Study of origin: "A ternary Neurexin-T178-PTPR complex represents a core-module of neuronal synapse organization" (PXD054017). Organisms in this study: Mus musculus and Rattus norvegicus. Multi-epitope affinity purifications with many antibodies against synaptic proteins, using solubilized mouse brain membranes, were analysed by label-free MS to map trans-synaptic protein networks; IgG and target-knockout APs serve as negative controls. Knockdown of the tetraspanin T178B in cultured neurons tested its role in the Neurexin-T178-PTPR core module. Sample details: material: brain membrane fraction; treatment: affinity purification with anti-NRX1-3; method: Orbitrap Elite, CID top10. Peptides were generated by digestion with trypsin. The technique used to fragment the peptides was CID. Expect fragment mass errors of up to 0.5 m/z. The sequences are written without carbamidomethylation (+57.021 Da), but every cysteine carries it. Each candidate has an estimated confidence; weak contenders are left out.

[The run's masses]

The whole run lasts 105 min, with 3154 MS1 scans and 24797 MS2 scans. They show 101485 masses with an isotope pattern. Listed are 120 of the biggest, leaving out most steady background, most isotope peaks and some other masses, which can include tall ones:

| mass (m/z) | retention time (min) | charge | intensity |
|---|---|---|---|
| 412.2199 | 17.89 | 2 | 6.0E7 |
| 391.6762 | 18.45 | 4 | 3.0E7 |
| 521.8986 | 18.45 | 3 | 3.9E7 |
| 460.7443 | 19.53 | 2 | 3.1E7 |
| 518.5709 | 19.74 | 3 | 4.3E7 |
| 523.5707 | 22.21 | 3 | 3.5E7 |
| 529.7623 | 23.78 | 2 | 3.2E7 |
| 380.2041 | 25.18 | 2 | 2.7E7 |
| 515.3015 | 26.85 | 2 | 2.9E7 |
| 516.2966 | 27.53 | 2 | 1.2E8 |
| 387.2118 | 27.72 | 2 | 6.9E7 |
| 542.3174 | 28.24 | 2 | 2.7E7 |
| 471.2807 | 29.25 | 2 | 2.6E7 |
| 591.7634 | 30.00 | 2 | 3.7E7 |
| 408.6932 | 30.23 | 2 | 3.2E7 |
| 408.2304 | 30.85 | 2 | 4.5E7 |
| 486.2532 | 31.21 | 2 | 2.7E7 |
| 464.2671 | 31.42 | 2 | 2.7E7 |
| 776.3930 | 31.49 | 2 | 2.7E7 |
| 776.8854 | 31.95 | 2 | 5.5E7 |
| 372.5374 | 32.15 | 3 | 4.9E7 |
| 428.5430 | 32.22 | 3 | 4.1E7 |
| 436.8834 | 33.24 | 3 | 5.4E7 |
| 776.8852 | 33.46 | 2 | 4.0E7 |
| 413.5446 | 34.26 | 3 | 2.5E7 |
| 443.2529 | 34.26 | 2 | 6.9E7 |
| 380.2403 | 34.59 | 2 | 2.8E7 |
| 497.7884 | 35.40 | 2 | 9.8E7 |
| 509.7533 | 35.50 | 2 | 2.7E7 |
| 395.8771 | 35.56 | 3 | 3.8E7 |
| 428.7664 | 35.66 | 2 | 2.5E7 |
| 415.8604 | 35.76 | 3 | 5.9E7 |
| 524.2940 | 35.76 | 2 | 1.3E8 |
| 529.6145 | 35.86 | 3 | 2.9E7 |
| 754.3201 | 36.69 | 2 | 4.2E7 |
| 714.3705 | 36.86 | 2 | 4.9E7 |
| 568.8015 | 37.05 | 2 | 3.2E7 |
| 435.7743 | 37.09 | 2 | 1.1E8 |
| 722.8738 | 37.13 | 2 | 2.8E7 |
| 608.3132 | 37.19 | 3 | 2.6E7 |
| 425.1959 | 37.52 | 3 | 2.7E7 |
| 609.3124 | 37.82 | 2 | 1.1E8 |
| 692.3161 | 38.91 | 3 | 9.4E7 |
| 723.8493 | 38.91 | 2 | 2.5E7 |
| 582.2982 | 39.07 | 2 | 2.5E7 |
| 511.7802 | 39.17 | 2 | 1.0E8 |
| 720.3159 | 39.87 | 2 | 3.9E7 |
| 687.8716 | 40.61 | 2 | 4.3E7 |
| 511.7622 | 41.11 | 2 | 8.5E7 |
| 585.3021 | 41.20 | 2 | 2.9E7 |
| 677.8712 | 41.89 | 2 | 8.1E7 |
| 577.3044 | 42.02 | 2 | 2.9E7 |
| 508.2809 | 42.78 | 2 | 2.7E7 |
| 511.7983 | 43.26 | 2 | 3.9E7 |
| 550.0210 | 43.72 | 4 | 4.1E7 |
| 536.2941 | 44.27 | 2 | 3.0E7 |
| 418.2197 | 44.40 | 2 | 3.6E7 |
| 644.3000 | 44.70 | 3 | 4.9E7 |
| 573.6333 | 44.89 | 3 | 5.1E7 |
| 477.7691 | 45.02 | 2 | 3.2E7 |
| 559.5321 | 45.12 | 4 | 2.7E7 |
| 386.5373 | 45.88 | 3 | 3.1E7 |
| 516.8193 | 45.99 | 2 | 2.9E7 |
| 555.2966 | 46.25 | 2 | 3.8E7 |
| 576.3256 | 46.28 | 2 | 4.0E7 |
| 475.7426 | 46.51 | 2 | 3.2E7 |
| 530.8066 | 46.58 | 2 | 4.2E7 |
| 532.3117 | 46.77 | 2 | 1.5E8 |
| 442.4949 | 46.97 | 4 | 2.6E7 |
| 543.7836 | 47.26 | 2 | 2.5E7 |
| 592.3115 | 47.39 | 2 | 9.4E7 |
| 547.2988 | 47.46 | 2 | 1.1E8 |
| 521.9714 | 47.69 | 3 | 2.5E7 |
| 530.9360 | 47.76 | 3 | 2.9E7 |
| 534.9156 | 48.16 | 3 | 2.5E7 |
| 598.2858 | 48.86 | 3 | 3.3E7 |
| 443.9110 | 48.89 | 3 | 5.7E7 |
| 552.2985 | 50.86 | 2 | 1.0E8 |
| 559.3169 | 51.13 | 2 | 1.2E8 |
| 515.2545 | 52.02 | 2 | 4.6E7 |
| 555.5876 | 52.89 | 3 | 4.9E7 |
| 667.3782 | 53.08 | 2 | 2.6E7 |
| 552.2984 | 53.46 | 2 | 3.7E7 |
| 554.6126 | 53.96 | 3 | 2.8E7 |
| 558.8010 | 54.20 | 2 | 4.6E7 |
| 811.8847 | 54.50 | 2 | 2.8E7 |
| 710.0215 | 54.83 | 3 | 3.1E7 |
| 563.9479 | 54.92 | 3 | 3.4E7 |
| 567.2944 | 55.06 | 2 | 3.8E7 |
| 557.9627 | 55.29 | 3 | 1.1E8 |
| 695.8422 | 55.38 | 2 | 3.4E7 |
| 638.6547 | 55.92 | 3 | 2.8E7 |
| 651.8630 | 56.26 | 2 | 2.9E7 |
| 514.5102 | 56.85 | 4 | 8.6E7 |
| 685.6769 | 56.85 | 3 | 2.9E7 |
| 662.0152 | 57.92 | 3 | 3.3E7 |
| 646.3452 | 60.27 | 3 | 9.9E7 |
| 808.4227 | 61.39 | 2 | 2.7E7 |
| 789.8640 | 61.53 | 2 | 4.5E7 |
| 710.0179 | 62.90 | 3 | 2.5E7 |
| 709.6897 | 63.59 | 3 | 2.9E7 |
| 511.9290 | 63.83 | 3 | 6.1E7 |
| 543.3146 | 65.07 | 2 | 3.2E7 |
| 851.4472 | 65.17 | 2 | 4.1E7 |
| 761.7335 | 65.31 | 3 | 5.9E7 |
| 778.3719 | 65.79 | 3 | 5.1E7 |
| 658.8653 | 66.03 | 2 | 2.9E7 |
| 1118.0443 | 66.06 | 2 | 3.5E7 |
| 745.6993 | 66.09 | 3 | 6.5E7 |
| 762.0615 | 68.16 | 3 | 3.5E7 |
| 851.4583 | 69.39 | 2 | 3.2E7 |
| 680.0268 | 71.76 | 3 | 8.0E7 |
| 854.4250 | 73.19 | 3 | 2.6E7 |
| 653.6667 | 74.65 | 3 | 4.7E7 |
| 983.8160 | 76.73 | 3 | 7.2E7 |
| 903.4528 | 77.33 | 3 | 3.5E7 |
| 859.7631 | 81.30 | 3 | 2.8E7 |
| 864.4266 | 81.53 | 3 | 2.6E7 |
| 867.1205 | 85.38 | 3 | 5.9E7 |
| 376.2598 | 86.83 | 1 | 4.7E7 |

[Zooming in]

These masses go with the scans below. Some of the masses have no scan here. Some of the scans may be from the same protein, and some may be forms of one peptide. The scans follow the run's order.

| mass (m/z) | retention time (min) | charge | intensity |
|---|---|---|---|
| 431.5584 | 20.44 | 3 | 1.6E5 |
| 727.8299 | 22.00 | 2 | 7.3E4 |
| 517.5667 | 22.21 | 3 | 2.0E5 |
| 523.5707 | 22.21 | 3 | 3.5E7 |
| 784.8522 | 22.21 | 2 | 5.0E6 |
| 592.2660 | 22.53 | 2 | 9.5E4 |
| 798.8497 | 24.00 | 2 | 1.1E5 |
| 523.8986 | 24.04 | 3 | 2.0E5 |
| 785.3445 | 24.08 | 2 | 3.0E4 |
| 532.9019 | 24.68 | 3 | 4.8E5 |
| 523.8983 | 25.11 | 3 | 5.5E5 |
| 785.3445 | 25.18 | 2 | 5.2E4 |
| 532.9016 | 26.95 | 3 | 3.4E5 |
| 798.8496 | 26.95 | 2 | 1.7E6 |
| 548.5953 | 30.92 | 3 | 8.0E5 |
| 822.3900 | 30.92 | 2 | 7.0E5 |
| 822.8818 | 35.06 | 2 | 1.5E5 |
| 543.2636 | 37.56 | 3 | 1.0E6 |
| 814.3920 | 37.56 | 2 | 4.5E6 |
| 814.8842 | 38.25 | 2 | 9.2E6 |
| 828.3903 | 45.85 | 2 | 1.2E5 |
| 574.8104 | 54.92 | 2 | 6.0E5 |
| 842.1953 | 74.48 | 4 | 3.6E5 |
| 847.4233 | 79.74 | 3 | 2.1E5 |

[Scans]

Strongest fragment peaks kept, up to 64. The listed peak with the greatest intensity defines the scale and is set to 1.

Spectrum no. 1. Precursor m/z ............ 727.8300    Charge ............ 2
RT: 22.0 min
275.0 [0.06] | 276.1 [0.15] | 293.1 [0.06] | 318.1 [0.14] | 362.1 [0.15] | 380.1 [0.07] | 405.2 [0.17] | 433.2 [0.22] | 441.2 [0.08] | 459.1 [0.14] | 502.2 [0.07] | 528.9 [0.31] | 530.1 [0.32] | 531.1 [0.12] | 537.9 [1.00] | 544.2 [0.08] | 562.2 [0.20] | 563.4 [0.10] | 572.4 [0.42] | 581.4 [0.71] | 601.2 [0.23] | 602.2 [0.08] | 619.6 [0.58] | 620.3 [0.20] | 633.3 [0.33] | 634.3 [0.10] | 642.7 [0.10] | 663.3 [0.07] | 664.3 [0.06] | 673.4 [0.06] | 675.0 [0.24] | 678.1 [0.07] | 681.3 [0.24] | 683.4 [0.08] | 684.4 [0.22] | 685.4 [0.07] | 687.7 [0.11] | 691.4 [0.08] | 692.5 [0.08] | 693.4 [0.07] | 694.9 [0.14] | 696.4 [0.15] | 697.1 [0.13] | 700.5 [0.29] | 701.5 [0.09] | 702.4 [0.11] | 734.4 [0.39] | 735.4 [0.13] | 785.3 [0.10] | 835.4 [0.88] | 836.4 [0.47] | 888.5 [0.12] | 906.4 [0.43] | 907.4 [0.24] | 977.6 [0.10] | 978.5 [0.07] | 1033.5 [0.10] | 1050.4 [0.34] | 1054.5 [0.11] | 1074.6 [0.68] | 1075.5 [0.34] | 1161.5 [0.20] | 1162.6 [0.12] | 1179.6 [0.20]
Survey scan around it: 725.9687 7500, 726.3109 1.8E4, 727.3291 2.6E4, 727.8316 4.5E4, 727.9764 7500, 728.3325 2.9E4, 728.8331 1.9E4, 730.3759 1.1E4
Peak annotations: y2 = 276.1, y3 = 405.2, b4-NH3 = 441.2, y4-H2O = 502.2, y5-H2O = 601.2, y5-H2O iso1 = 602.2, y5 = 619.6, b6-NH3 = 691.4, b9-NH3 = 1033.5, b9 = 1050.4, y9 = 1054.5, b10-H2O = 1161.5, b10-H2O iso1 = 1162.6, b10 = 1179.6
Candidate peptides:
  RDEGSYQVDETR [0.45]
  none of these [0.55]

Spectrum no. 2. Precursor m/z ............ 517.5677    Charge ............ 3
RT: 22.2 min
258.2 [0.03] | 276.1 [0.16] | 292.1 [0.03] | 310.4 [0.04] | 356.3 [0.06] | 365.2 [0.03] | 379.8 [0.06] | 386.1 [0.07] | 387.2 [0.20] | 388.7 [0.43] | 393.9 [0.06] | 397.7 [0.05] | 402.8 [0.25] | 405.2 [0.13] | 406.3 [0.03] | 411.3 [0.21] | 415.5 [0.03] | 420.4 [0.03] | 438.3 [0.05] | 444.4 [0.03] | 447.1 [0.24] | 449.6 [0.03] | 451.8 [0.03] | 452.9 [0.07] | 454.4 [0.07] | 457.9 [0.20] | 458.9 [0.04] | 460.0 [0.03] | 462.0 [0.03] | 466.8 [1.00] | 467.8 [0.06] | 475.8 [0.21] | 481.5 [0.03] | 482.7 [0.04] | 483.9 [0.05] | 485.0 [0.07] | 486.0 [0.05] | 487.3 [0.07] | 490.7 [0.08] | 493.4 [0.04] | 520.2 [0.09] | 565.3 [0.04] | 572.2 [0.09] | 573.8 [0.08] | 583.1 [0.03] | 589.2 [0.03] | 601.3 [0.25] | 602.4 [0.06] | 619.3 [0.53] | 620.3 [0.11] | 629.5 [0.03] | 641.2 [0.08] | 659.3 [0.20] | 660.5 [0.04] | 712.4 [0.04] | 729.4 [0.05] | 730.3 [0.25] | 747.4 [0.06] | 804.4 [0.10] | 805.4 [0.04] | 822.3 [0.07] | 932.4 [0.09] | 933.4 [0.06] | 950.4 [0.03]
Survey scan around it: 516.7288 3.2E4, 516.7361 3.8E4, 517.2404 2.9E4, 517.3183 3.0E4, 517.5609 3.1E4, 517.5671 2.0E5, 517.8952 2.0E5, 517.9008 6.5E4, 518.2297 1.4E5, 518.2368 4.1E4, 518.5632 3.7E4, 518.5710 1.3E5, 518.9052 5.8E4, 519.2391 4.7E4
Peak annotations: none
Candidate peptides: no peptide assigned

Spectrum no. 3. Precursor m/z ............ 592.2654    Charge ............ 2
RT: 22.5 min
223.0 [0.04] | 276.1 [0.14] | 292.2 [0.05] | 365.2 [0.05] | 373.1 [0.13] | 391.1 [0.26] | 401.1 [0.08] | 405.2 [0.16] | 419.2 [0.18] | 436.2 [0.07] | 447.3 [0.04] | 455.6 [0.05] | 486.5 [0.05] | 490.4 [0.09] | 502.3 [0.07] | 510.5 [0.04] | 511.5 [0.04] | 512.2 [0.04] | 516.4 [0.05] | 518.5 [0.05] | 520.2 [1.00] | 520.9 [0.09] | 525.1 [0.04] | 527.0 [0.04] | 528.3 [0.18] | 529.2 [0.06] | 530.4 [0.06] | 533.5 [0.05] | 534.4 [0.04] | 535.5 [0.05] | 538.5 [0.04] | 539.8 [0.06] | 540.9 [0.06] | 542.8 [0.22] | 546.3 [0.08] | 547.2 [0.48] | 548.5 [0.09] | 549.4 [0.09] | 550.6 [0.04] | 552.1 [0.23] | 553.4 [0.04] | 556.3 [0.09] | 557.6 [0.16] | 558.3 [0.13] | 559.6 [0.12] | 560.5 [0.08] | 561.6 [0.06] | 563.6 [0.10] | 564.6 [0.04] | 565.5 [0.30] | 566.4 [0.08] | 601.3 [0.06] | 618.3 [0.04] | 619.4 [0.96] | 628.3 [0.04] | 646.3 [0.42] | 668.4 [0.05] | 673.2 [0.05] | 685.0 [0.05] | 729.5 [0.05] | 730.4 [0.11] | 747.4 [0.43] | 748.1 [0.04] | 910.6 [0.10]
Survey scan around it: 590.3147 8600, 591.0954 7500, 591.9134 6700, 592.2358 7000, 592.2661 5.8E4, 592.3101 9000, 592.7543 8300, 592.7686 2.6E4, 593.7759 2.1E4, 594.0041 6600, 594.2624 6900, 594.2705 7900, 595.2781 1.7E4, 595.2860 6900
Peak annotations: y2 = 276.1, y3 = 405.2, b4-H2O = 419.2, y8-H2O++ = 490.4, y4-H2O = 502.3, y4 = 520.2, b5-H2O = 547.2, y5-H2O = 601.3, y5 = 619.4, b6-H2O = 646.3, y6-H2O = 729.5, y6-NH3 = 730.4, y6 = 747.4, y7 = 910.6
Candidate peptides:
  EGSYQVDETR [0.99]

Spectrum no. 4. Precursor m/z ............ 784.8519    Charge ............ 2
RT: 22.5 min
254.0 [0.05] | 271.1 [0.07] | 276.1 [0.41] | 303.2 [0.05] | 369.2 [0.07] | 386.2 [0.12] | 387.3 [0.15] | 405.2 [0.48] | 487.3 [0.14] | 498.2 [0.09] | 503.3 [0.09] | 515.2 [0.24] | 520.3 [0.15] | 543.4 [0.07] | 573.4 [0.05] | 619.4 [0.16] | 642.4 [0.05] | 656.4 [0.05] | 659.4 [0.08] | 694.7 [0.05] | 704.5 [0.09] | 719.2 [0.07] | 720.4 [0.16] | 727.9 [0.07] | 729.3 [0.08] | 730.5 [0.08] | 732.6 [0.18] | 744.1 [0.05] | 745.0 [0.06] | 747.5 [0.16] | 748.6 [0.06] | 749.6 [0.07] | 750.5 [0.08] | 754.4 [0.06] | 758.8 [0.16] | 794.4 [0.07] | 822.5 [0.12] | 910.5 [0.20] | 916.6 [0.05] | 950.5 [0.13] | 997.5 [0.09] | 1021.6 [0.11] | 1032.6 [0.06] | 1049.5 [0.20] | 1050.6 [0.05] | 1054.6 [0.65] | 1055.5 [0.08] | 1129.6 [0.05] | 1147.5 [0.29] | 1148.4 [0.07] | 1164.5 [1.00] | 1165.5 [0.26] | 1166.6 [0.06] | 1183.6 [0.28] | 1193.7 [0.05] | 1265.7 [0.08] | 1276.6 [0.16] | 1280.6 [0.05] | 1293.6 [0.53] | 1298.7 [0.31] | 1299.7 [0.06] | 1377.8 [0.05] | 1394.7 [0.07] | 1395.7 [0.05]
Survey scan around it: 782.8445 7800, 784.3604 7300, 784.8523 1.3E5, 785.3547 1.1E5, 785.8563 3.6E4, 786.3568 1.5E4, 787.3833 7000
Compared with scan 3, the neutral mass is about 385.17 Da heavier. Recurring here: that scan's y2, y3, y4, y5, y6 and y7.
Peak annotations: b2 = 271.1, y2 = 276.1, b3-NH3 = 369.2, b3 = 386.2, y3-H2O = 387.3, y3 = 405.2, a4 = 487.3, b4-NH3 = 498.2, y4-NH3 = 503.3, b4 = 515.2, y4 = 520.3, y5 = 619.4, b6-NH3 = 642.4, b6 = 659.4, y12++ = 727.9, y6-H2O = 729.3, y6 = 747.5, y6 iso1 = 748.6, a7 = 794.4, b7 = 822.5, y7 = 910.5, b8 = 950.5, y8 = 997.5, b9-NH3 = 1032.6, b9 = 1049.5, b9 iso1 = 1050.6, y9 = 1054.6, y9 iso1 = 1055.5, b10-NH3 = 1147.5, b10-NH3 iso1 = 1148.4, b10 = 1164.5, y10 = 1183.6, b11-NH3 = 1276.6, y11-H2O = 1280.6, b11 = 1293.6, y11 = 1298.7, y11 iso1 = 1299.7, b12 = 1394.7, b12 iso1 = 1395.7
Candidate peptides:
  NRDEGSYQVDETR [0.99]

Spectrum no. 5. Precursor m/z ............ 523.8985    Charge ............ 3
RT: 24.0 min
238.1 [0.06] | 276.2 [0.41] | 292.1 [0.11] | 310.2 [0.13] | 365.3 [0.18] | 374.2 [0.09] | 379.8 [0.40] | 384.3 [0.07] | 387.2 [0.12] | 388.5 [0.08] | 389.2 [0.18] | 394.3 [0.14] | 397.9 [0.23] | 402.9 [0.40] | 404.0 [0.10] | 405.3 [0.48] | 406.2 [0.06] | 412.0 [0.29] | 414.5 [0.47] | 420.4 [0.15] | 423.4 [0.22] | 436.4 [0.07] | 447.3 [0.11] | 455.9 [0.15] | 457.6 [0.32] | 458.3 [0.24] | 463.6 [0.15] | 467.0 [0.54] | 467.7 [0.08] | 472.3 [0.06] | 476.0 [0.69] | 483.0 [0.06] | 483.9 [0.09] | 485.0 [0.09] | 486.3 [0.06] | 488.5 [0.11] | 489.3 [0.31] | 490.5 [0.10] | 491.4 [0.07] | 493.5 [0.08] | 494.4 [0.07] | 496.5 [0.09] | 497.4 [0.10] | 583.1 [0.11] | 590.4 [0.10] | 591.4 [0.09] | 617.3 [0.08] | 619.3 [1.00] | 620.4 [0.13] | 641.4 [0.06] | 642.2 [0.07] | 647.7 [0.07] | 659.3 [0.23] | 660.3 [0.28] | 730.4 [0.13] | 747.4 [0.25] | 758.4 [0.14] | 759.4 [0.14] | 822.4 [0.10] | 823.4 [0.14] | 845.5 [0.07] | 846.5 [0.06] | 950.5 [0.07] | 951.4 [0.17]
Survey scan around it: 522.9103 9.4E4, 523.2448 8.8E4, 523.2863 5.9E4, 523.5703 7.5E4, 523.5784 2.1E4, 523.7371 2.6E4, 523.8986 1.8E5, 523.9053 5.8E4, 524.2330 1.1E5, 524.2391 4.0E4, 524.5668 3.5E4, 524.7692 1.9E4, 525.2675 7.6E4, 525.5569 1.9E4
Compared with scan 4, the neutral mass is about 0.98 Da heavier. The peaks in common include scan 4's y2, y3, y5 and y6.
Peak annotations: y2 = 276.2, y5++ = 310.2, y6++ = 374.2, b3 = 387.2, y3 = 405.3, y3 iso1 = 406.2, y7++ = 455.9, b8++ = 476.0, y5 = 619.3, y5 iso1 = 620.4, b6-H2O = 642.2, b11++ = 647.7, b6 = 660.3, y6-NH3 = 730.4, y6 = 747.4, b7 = 823.4, b8 = 951.4
Candidate peptides:
  N(deam)RDEGSYQVDETR [0.90]

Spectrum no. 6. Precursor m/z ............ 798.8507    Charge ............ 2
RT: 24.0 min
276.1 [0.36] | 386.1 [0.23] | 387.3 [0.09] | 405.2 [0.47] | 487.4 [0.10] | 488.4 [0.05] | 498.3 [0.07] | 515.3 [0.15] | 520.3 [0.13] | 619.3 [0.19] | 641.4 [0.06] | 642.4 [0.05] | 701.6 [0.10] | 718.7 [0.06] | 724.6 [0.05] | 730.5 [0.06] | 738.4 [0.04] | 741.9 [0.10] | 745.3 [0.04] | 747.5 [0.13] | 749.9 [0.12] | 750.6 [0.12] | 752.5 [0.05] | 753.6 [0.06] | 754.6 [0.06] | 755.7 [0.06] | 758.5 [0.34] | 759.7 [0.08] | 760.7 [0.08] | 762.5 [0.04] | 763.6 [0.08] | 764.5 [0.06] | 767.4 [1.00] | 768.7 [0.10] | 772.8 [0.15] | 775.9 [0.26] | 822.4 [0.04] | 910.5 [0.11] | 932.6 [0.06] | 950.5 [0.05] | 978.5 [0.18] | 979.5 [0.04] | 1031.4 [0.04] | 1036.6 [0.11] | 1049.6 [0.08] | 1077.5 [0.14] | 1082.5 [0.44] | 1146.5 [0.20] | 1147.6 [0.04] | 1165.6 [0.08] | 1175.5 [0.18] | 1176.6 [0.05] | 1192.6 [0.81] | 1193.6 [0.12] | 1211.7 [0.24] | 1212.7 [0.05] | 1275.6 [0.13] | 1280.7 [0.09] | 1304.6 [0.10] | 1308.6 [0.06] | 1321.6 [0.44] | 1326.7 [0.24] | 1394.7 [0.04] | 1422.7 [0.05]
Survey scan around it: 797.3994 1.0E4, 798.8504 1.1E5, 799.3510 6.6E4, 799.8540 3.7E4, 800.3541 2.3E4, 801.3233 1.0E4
Compared with scan 4, this peptide measures about 28.00 Da heavier. The peaks in common include scan 4's b3, b4, y2, y3, y4, y5, y6 and y7. Shifted by that mass: scan 4's b8 to 978.5, b9 to 1077.5, b10 to 1192.6, b11 to 1321.6, b12 to 1422.7.
Peak annotations: y2 = 276.1, b3 = 386.1, b3 iso1 = 387.3, y3 = 405.2, a4 = 487.4, b4-NH3 = 498.3, b4 = 515.3, y4 = 520.3, y5 = 619.3, y6-NH3 = 730.5, y12++ = 741.9, y6 = 747.5, a7 = 822.4, y7 = 910.5, a8 = 950.5, b8 = 978.5, b8 iso1 = 979.5, a9 = 1049.6, b9 = 1077.5, y9 = 1082.5, b10-NH3 = 1175.5, b10-NH3 iso1 = 1176.6, b10 = 1192.6, b10 iso1 = 1193.6, y10 = 1211.7, y10 iso1 = 1212.7, b11-NH3 = 1304.6, y11-H2O = 1308.6, b11 = 1321.6, y11 = 1326.7, a12 = 1394.7, b12 = 1422.7
Candidate peptides:
  NRDEGS(fo)YQVDETR [0.80]
  none of these [0.20]

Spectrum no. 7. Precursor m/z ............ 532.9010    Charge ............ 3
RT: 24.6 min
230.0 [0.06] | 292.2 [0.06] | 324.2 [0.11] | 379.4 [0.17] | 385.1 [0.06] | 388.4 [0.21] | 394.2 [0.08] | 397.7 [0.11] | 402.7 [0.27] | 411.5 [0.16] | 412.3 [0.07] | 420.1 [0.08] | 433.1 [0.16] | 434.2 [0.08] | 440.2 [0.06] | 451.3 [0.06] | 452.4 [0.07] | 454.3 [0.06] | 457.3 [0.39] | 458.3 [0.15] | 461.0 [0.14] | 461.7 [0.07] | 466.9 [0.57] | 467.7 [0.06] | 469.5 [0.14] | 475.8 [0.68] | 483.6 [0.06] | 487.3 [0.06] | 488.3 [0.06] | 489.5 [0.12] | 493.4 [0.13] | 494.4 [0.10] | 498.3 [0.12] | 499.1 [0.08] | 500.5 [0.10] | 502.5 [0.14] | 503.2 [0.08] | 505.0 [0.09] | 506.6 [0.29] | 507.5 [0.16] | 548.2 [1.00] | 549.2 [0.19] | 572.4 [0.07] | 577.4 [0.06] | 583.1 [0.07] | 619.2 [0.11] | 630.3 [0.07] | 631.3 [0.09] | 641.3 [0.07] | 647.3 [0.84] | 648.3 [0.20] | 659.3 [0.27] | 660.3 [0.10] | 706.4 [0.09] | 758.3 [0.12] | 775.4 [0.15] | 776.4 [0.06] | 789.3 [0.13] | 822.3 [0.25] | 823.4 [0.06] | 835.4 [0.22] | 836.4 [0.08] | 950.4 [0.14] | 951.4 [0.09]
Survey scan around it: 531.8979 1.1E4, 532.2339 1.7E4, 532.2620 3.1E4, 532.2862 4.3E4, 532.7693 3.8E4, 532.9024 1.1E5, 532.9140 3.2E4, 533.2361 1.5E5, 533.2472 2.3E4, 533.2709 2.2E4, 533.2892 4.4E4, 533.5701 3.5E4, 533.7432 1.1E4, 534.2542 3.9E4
Relative to scan 4, this peptide measures about 27.99 Da heavier. Shared peaks include that scan's b6, b7 and b8. Moved by the same mass: that scan's y3 to 433.1, y4 to 548.2, y5 to 647.3, y6 to 775.4.
Peak annotations: y5++ = 324.2, y6-H2O++ = 379.4, y6++ = 388.4, b7-H2O++ = 402.7, y3 = 433.1, b8-H2O++ = 466.9, b8++ = 475.8, y4 = 548.2, y4 iso1 = 549.2, b5 = 572.4, y5-NH3 = 630.3, b6-H2O = 641.3, y5 = 647.3, y5 iso1 = 648.3, b6 = 659.3, b6 iso1 = 660.3, y6-NH3 = 758.3, y6 = 775.4, y6 iso1 = 776.4, b7 = 822.3, b7 iso1 = 823.4, b8 = 950.4, b8 iso1 = 951.4
Candidate peptides:
  NRDEGSYQVDET(fo)R [0.85]
  none of these [0.15]

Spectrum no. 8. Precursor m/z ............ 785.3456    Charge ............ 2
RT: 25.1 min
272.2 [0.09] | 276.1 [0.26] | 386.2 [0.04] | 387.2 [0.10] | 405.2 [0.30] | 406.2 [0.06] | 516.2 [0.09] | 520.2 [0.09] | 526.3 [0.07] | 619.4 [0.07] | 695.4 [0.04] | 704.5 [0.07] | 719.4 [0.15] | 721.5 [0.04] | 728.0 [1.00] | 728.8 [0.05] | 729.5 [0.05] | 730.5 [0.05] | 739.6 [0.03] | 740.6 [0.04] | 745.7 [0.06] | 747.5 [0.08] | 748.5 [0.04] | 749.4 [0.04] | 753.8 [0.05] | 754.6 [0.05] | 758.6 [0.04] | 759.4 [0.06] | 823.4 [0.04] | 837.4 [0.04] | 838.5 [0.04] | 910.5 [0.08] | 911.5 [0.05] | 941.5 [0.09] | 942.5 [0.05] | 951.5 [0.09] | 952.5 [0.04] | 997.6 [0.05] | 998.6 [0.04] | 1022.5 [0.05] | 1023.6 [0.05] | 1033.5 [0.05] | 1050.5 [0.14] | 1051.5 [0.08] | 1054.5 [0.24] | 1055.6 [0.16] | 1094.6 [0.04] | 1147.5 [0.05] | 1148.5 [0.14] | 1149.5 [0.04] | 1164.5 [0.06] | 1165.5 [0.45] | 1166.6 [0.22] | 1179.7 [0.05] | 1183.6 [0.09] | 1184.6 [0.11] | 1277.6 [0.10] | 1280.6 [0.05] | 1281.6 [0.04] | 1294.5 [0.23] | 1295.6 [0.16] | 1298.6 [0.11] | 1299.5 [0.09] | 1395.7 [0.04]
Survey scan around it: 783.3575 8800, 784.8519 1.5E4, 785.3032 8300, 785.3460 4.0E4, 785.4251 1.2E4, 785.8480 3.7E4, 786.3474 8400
Same neutral mass as scan 5, at another charge. Recurring here: scan 5's b3, b7, b8, y2, y3, y5 and y6.
Peak annotations: b2 = 272.2, y2 = 276.1, b3 = 387.2, y3 = 405.2, y3 iso1 = 406.2, b4 = 516.2, y4 = 520.2, y5 = 619.4, y12++ = 728.0, y6-H2O = 729.5, y6 = 747.5, y6 iso1 = 748.5, b7 = 823.4, y7 = 910.5, y7 iso1 = 911.5, b8 = 951.5, b8 iso1 = 952.5, y8 = 997.6, a9 = 1022.5, b9-NH3 = 1033.5, b9 = 1050.5, b9 iso1 = 1051.5, y9 = 1054.5, y9 iso1 = 1055.6, b10-H2O = 1147.5, b10-NH3 = 1148.5, b10-NH3 iso1 = 1149.5, b10 = 1165.5, y10 = 1183.6, b11-NH3 = 1277.6, y11-H2O = 1280.6, b11 = 1294.5, b11 iso1 = 1295.6, y11 = 1298.6, y11 iso1 = 1299.5, b12 = 1395.7
Candidate peptides:
  N(deam)RDEGSYQVDETR [0.99]

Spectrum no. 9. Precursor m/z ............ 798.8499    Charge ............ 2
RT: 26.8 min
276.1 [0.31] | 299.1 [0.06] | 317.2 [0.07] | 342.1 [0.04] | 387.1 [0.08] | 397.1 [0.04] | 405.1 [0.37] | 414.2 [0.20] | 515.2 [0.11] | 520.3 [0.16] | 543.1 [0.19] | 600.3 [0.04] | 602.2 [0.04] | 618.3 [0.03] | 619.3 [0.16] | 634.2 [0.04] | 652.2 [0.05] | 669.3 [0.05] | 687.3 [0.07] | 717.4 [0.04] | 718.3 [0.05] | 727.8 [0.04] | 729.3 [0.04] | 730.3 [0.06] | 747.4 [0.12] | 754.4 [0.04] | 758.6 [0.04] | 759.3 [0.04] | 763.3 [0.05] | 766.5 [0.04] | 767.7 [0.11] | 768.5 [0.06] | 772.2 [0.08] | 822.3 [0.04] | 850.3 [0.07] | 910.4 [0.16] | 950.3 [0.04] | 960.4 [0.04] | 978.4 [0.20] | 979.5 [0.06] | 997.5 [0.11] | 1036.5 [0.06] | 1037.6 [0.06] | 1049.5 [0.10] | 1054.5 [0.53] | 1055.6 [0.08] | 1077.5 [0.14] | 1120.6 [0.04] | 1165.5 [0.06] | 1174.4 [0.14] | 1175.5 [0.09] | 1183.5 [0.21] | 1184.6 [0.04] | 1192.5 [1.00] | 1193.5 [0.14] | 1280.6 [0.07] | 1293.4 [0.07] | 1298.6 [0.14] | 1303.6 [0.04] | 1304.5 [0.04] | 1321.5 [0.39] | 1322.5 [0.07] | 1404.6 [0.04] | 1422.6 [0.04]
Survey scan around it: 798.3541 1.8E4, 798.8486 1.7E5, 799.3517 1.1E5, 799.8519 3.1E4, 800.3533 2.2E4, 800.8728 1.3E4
Relative to scan 4, this peptide measures about 28.00 Da heavier. Shared peaks include that scan's y5, y6, y7, y8, y9, y10, y11 and y12++. Shifted by that mass: scan 4's b2 to 299.1, b3 to 414.2, b4 to 543.1, b6 to 687.3, b7 to 850.3.
Peak annotations: y2 = 276.1, b2 = 299.1, y3-H2O = 387.1, b3-NH3 = 397.1, y3 = 405.1, b3 = 414.2, a4 = 515.2, y4 = 520.3, b4 = 543.1, b5 = 600.3, y5-NH3 = 602.2, y5 = 619.3, b6-H2O = 669.3, b6 = 687.3, y12++ = 727.8, y6-H2O = 729.3, y6-NH3 = 730.3, y6 = 747.4, a7 = 822.3, b7 = 850.3, y7 = 910.4, b8-H2O = 960.4, b8 = 978.4, y8 = 997.5, y9-H2O = 1036.5, a9 = 1049.5, y9 = 1054.5, y9 iso1 = 1055.6, b9 = 1077.5, y10-H2O = 1165.5, b10-H2O = 1174.4, y10 = 1183.5, y10 iso1 = 1184.6, b10 = 1192.5, b10 iso1 = 1193.5, y11-H2O = 1280.6, y11 = 1298.6, b11-H2O = 1303.6, b11-NH3 = 1304.5, b11 = 1321.5, b11 iso1 = 1322.5, b12-H2O = 1404.6, b12 = 1422.6
Candidate peptides:
  (fo)-NRDEGSYQVDETR [0.90]

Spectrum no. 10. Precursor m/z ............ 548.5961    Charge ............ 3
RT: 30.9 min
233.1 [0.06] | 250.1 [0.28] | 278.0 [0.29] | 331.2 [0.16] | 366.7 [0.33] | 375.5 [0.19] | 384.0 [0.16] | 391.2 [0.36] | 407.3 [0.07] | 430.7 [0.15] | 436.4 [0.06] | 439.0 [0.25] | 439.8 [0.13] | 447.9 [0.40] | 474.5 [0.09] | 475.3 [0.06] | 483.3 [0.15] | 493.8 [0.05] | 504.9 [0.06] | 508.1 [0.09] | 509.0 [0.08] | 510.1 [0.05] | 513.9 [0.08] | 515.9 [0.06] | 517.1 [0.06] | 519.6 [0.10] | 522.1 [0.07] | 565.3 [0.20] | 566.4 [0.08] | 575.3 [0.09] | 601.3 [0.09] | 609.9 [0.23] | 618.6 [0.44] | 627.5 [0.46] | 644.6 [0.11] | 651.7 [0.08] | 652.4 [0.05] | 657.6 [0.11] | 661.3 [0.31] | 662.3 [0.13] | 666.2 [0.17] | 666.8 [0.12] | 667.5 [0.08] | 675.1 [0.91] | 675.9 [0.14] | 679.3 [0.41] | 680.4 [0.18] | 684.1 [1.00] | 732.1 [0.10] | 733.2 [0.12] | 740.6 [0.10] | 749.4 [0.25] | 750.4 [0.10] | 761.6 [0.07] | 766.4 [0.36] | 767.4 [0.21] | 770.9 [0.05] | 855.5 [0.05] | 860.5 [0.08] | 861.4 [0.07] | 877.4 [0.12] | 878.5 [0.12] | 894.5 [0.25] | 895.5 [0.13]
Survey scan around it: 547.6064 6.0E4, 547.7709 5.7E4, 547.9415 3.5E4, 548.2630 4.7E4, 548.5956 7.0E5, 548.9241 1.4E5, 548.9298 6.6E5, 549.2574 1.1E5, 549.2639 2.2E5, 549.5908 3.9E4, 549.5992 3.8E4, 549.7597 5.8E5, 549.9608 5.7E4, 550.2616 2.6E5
Peak annotations: a2 = 250.1, b7-H2O++ = 366.7, y7++ = 384.0, b3 = 391.2, y3 = 407.3, b8-H2O++ = 430.7, y8++ = 447.9, y9++ or b9++ = 483.3, y5 = 565.3, y5 iso1 = 566.4, y12++ = 627.5, b6-H2O = 661.3, b13-H2O++ = 666.8, y6 or b6 = 679.3, y13++ = 684.1, b14++ or y7-NH3 = 749.4, y7 = 766.4, y7 iso1 = 767.4, y8-NH3 = 877.4, y8 = 894.5, y8 iso1 = 895.5
Candidate peptides:
  NYISNSAQSNGTLM(ox)K [0.99]

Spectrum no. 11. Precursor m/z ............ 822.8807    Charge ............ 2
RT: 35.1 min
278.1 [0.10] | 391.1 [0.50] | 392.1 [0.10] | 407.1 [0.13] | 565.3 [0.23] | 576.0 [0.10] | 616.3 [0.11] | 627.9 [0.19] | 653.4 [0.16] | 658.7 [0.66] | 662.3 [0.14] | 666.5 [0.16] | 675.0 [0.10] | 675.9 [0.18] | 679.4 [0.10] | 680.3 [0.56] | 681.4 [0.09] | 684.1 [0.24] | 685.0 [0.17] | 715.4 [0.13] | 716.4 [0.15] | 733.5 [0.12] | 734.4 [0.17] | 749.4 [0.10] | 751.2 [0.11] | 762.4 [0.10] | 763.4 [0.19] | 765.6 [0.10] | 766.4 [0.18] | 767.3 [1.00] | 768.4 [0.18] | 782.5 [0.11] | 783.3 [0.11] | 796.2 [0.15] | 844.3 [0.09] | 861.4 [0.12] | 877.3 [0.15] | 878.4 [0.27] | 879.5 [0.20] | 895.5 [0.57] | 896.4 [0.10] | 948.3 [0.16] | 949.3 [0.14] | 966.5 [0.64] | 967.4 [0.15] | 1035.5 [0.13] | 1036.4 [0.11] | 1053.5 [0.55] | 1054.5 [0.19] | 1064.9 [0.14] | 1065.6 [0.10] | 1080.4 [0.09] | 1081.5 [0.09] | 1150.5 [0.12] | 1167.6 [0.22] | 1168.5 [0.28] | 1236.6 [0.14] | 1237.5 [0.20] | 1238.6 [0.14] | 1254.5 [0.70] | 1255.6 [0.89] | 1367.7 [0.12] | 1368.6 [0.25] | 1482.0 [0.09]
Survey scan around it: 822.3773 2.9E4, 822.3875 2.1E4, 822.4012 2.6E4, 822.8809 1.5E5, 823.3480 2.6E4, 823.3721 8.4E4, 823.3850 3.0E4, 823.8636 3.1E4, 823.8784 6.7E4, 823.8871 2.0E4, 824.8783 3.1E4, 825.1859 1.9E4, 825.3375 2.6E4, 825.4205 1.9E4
Compared with scan 10, this peptide measures about 0.98 Da heavier. Recurring here: that scan's b3, y3, y5 and y12++.
Peak annotations: b2 = 278.1, b3 = 391.1, b3 iso1 = 392.1, y3 = 407.1, y5 = 565.3, y12++ = 627.9, b6-NH3 or y6-H2O = 662.3, b6 = 679.4, y6 = 680.3, y6 iso1 = 681.4, y7-H2O = 749.4, y7 = 767.3, y7 iso1 = 768.4, b8-NH3 = 861.4, b8 = 878.4, y8 = 895.5, y8 iso1 = 896.4, y9 = 966.5, y9 iso1 = 967.4, y10-H2O = 1035.5, y10 = 1053.5, y10 iso1 = 1054.5, b10 = 1080.4, y11-NH3 = 1150.5, y11 = 1167.6, y12-H2O = 1236.6, y12-NH3 = 1237.5, y12 = 1254.5, y13 = 1367.7
Candidate peptides:
  NYISNSAQSN(deam)GTLM(ox)K [0.98]

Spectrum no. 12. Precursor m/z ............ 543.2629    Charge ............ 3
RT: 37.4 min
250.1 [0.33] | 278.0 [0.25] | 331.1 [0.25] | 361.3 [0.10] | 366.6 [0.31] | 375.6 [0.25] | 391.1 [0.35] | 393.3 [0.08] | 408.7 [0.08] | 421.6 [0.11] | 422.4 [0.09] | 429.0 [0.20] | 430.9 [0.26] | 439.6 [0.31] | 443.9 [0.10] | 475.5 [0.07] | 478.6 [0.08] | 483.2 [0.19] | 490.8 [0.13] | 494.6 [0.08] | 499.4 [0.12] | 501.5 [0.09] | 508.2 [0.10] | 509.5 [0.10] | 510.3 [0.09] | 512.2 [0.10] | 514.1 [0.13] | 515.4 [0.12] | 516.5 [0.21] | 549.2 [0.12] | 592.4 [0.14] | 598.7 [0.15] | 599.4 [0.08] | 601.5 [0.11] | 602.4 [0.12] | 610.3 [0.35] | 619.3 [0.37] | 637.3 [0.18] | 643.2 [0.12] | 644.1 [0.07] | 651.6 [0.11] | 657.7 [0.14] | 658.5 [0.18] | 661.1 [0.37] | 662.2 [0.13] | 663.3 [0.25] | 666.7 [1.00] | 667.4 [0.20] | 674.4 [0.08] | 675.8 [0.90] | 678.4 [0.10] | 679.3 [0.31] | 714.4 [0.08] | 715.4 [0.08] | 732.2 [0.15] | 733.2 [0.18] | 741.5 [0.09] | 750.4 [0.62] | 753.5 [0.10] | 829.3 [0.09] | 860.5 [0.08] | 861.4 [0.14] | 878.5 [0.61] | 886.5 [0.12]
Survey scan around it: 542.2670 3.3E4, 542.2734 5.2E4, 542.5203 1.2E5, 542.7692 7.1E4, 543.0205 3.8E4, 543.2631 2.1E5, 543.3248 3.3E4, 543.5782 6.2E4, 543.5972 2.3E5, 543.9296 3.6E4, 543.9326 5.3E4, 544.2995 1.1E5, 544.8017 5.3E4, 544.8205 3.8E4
Relative to scan 11, this peptide measures about 16.98 Da lighter. Shared peaks include scan 11's b6. Shifted by that mass: that scan's y6 to 663.3, y8 to 878.5.
Peak annotations: a2 = 250.1, b2 or y2 = 278.0, y7++ or b7++ = 375.6, b3 or y3 = 391.1, y8++ or b8++ = 439.6, y9++ = 475.5, b9++ = 483.2, y5 = 549.2, b12-H2O++ or y12-H2O++ = 610.3, y12++ or b12++ = 619.3, y6 = 663.3, y13++ or b13++ = 675.8, b6 = 679.3, b14++ = 741.5, y7 or b7 = 750.4, y8-NH3 or b8-NH3 = 861.4, y8 = 878.5
Candidate peptides:
  NYISNSAQSNGTLMK [0.99]

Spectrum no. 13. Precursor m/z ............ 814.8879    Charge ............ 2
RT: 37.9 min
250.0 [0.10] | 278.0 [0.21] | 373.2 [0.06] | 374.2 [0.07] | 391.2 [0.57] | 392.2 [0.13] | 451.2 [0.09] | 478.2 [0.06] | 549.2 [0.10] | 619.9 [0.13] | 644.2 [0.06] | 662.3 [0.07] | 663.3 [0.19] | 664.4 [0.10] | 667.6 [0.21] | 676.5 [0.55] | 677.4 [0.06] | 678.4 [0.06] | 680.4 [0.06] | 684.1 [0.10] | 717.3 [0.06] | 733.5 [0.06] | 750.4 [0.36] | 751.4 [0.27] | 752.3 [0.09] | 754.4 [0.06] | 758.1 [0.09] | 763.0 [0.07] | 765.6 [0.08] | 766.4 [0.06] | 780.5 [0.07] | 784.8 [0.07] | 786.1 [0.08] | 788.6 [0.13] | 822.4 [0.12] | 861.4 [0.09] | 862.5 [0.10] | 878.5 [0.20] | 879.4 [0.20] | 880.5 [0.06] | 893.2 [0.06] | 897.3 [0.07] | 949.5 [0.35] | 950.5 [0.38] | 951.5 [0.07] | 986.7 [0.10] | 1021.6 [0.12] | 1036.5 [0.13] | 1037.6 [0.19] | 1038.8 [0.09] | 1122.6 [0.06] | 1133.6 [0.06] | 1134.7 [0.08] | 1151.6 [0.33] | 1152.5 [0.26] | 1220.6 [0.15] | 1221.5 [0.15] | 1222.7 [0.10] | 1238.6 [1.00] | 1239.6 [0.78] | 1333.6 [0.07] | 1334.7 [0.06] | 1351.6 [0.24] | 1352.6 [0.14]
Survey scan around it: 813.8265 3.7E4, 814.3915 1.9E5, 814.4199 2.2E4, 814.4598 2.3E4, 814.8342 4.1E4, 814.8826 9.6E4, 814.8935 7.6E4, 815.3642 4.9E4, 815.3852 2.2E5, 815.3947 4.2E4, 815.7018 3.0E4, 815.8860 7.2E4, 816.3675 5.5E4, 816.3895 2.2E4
Relative to scan 12, this peptide measures about 0.99 Da heavier. Recurring here: that scan's y5, y6 and y8.
Peak annotations: a2 = 250.0, b2 or y2 = 278.0, y3 or b3 = 391.2, b4 = 478.2, y5 = 549.2, y12++ = 619.9, b6-H2O = 662.3, y6 = 663.3, y6 iso1 = 664.4, y13++ = 676.5, b6 = 680.4, y7 = 750.4, b7 = 751.4, b7 iso1 = 752.3, y14++ = 758.1, b8-H2O = 861.4, y8 = 878.5, b8 = 879.4, b8 iso1 = 880.5, y9 = 949.5, y10 = 1036.5, y11-H2O = 1133.6, y11 = 1151.6, y11 iso1 = 1152.5, y12-H2O or b12-H2O = 1220.6, b12-NH3 or y12-NH3 = 1221.5, y12 = 1238.6, y12 iso1 = 1239.6, y13 or b13 = 1351.6
Candidate peptides:
  NYISN(deam)SAQSNGTLMK [0.65]
  NYISNSAQSN(deam)GTLMK [0.25]
Too few site-determining ions to place the modification firmly.

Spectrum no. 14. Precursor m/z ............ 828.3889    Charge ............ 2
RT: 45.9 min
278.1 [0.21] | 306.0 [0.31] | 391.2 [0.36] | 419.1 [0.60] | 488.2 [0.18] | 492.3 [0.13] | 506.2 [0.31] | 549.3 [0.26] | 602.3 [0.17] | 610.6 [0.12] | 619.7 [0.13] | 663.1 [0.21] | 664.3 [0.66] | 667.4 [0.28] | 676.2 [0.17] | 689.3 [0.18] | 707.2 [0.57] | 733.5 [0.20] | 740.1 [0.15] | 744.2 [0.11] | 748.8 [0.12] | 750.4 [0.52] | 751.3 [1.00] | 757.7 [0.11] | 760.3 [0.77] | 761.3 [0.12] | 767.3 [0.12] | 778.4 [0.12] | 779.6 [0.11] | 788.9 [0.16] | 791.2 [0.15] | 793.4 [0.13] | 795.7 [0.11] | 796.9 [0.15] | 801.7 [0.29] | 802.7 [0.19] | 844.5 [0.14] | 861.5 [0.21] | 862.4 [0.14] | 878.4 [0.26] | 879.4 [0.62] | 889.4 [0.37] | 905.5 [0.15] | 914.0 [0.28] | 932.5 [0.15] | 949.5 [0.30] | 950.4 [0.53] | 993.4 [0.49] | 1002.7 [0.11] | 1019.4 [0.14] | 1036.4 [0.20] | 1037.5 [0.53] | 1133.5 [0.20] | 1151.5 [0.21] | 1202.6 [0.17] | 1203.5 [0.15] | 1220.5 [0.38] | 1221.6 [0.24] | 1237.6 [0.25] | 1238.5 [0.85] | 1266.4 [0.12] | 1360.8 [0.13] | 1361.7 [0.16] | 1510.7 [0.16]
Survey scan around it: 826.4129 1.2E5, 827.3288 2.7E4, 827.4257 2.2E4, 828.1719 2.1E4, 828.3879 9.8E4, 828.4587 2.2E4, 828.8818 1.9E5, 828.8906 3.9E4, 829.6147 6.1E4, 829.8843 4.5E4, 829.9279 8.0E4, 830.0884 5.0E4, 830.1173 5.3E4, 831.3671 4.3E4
Relative to scan 12, the neutral mass is about 28.00 Da heavier. Recurring here: scan 12's y5 and y8. Shifted by that mass: scan 12's b6 to 707.2.
Peak annotations: y2 or a2 = 278.1, b2 = 306.0, y3 = 391.2, b3 = 419.1, b4-H2O = 488.2, y4 = 492.3, b4 = 506.2, y5 = 549.3, b5-H2O = 602.3, b6-H2O = 689.3, b6 = 707.2, y7 = 750.4, b7-H2O = 760.3, b7 = 778.4, y8 = 878.4, b8-NH3 = 889.4, y9-NH3 = 932.5, y9 = 949.5, b9 = 993.4, y10-NH3 = 1019.4, y10 = 1036.4, y11-NH3 = 1133.5, y12-NH3 = 1220.5, y12-NH3 iso1 = 1221.6, y12 = 1237.6
Candidate peptides:
  (fo)-NYISNSAQSNGTLMK [0.90]

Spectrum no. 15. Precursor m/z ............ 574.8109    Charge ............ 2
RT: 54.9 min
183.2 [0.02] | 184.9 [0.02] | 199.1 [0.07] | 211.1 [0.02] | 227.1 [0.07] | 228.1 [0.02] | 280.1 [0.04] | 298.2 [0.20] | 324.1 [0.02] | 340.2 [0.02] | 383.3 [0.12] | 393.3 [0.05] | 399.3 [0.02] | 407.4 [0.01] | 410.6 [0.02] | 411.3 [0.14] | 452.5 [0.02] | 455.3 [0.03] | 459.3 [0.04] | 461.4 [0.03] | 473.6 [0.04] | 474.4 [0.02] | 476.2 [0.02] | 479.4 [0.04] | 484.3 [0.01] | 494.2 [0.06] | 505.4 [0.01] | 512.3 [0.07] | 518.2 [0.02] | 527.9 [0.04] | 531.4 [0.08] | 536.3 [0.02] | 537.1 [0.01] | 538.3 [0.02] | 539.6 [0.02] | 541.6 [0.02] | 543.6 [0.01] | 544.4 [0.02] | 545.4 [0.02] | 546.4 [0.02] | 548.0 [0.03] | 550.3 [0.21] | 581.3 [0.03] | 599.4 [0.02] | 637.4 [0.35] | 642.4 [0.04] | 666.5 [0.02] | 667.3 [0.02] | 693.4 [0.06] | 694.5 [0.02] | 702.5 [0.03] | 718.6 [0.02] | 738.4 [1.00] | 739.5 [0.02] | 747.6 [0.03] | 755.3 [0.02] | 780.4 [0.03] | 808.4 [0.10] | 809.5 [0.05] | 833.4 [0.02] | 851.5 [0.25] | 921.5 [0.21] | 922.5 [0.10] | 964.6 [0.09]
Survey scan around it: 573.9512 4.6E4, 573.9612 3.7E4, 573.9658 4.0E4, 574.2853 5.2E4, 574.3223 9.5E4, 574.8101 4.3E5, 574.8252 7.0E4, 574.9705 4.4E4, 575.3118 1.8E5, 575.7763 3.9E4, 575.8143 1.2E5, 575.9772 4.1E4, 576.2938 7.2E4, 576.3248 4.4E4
Peak annotations: b3-H2O = 280.1, b3 = 298.2, a4 = 383.3, b4-H2O = 393.3, b4 = 411.3, b5 = 512.3, y9++ = 531.4, y4 = 550.3, b6-H2O = 581.3, y5 = 637.4, y6 = 738.4, y6 iso1 = 739.5, y7-H2O = 833.4, y7 = 851.5, y8 = 964.6
Candidate peptides:
  SPLITSPMFR [0.99]

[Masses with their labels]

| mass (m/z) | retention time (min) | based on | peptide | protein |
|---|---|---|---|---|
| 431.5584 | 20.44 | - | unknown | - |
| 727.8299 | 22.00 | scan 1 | RDEGSYQVDETR (only a guess) | Nrxn3, if the peptide is right |
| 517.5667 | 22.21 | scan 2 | unknown | - |
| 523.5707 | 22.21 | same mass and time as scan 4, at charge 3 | NRDEGSYQVDETR | Nrxn3 |
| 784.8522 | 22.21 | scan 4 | NRDEGSYQVDETR | Nrxn3 |
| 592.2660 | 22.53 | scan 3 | EGSYQVDETR | Nrxn3 |
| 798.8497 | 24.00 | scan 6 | NRDEGS(fo)YQVDETR (uncertain) | Nrxn3, if the peptide is right |
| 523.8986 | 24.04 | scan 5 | N(deam)RDEGSYQVDETR | Nrxn3 |
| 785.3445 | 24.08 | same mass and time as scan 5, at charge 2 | N(deam)RDEGSYQVDETR | Nrxn3 |
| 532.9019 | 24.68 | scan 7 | NRDEGSYQVDET(fo)R | Nrxn3 |
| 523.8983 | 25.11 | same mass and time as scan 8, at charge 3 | N(deam)RDEGSYQVDETR | Nrxn3 |
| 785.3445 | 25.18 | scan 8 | N(deam)RDEGSYQVDETR | Nrxn3 |
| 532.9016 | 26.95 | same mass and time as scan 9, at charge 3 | (fo)-NRDEGSYQVDETR | Nrxn3 |
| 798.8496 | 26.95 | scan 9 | (fo)-NRDEGSYQVDETR | Nrxn3 |
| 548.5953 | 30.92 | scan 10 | NYISNSAQSNGTLM(ox)K | Nrxn3 |
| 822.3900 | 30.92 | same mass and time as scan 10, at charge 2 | NYISNSAQSNGTLM(ox)K | Nrxn3 |
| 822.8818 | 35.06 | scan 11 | NYISNSAQSN(deam)GTLM(ox)K | Nrxn3 |
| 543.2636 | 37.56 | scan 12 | NYISNSAQSNGTLMK | Nrxn3 |
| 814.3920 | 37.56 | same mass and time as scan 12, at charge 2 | NYISNSAQSNGTLMK | Nrxn3 |
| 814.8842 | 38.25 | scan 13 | NYISN(deam)SAQSNGTLMK (site uncertain) | Nrxn3 |
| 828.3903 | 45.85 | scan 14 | (fo)-NYISNSAQSNGTLMK | Nrxn3 |
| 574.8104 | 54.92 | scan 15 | SPLITSPMFR | Nrxn3 |
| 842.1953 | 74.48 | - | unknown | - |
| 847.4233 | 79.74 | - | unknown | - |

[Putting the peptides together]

- Scans 3, 4, 5, 7, 8, 9, 10, 11, 12, 13, 14 and 15: 4 peptides of Neurexin-3 (Nrxn3, Q6P9K9). These scans cover residues 1458-1467 and 1522-1549 of its 1571 residues. Scans 1 and 6 may belong here too.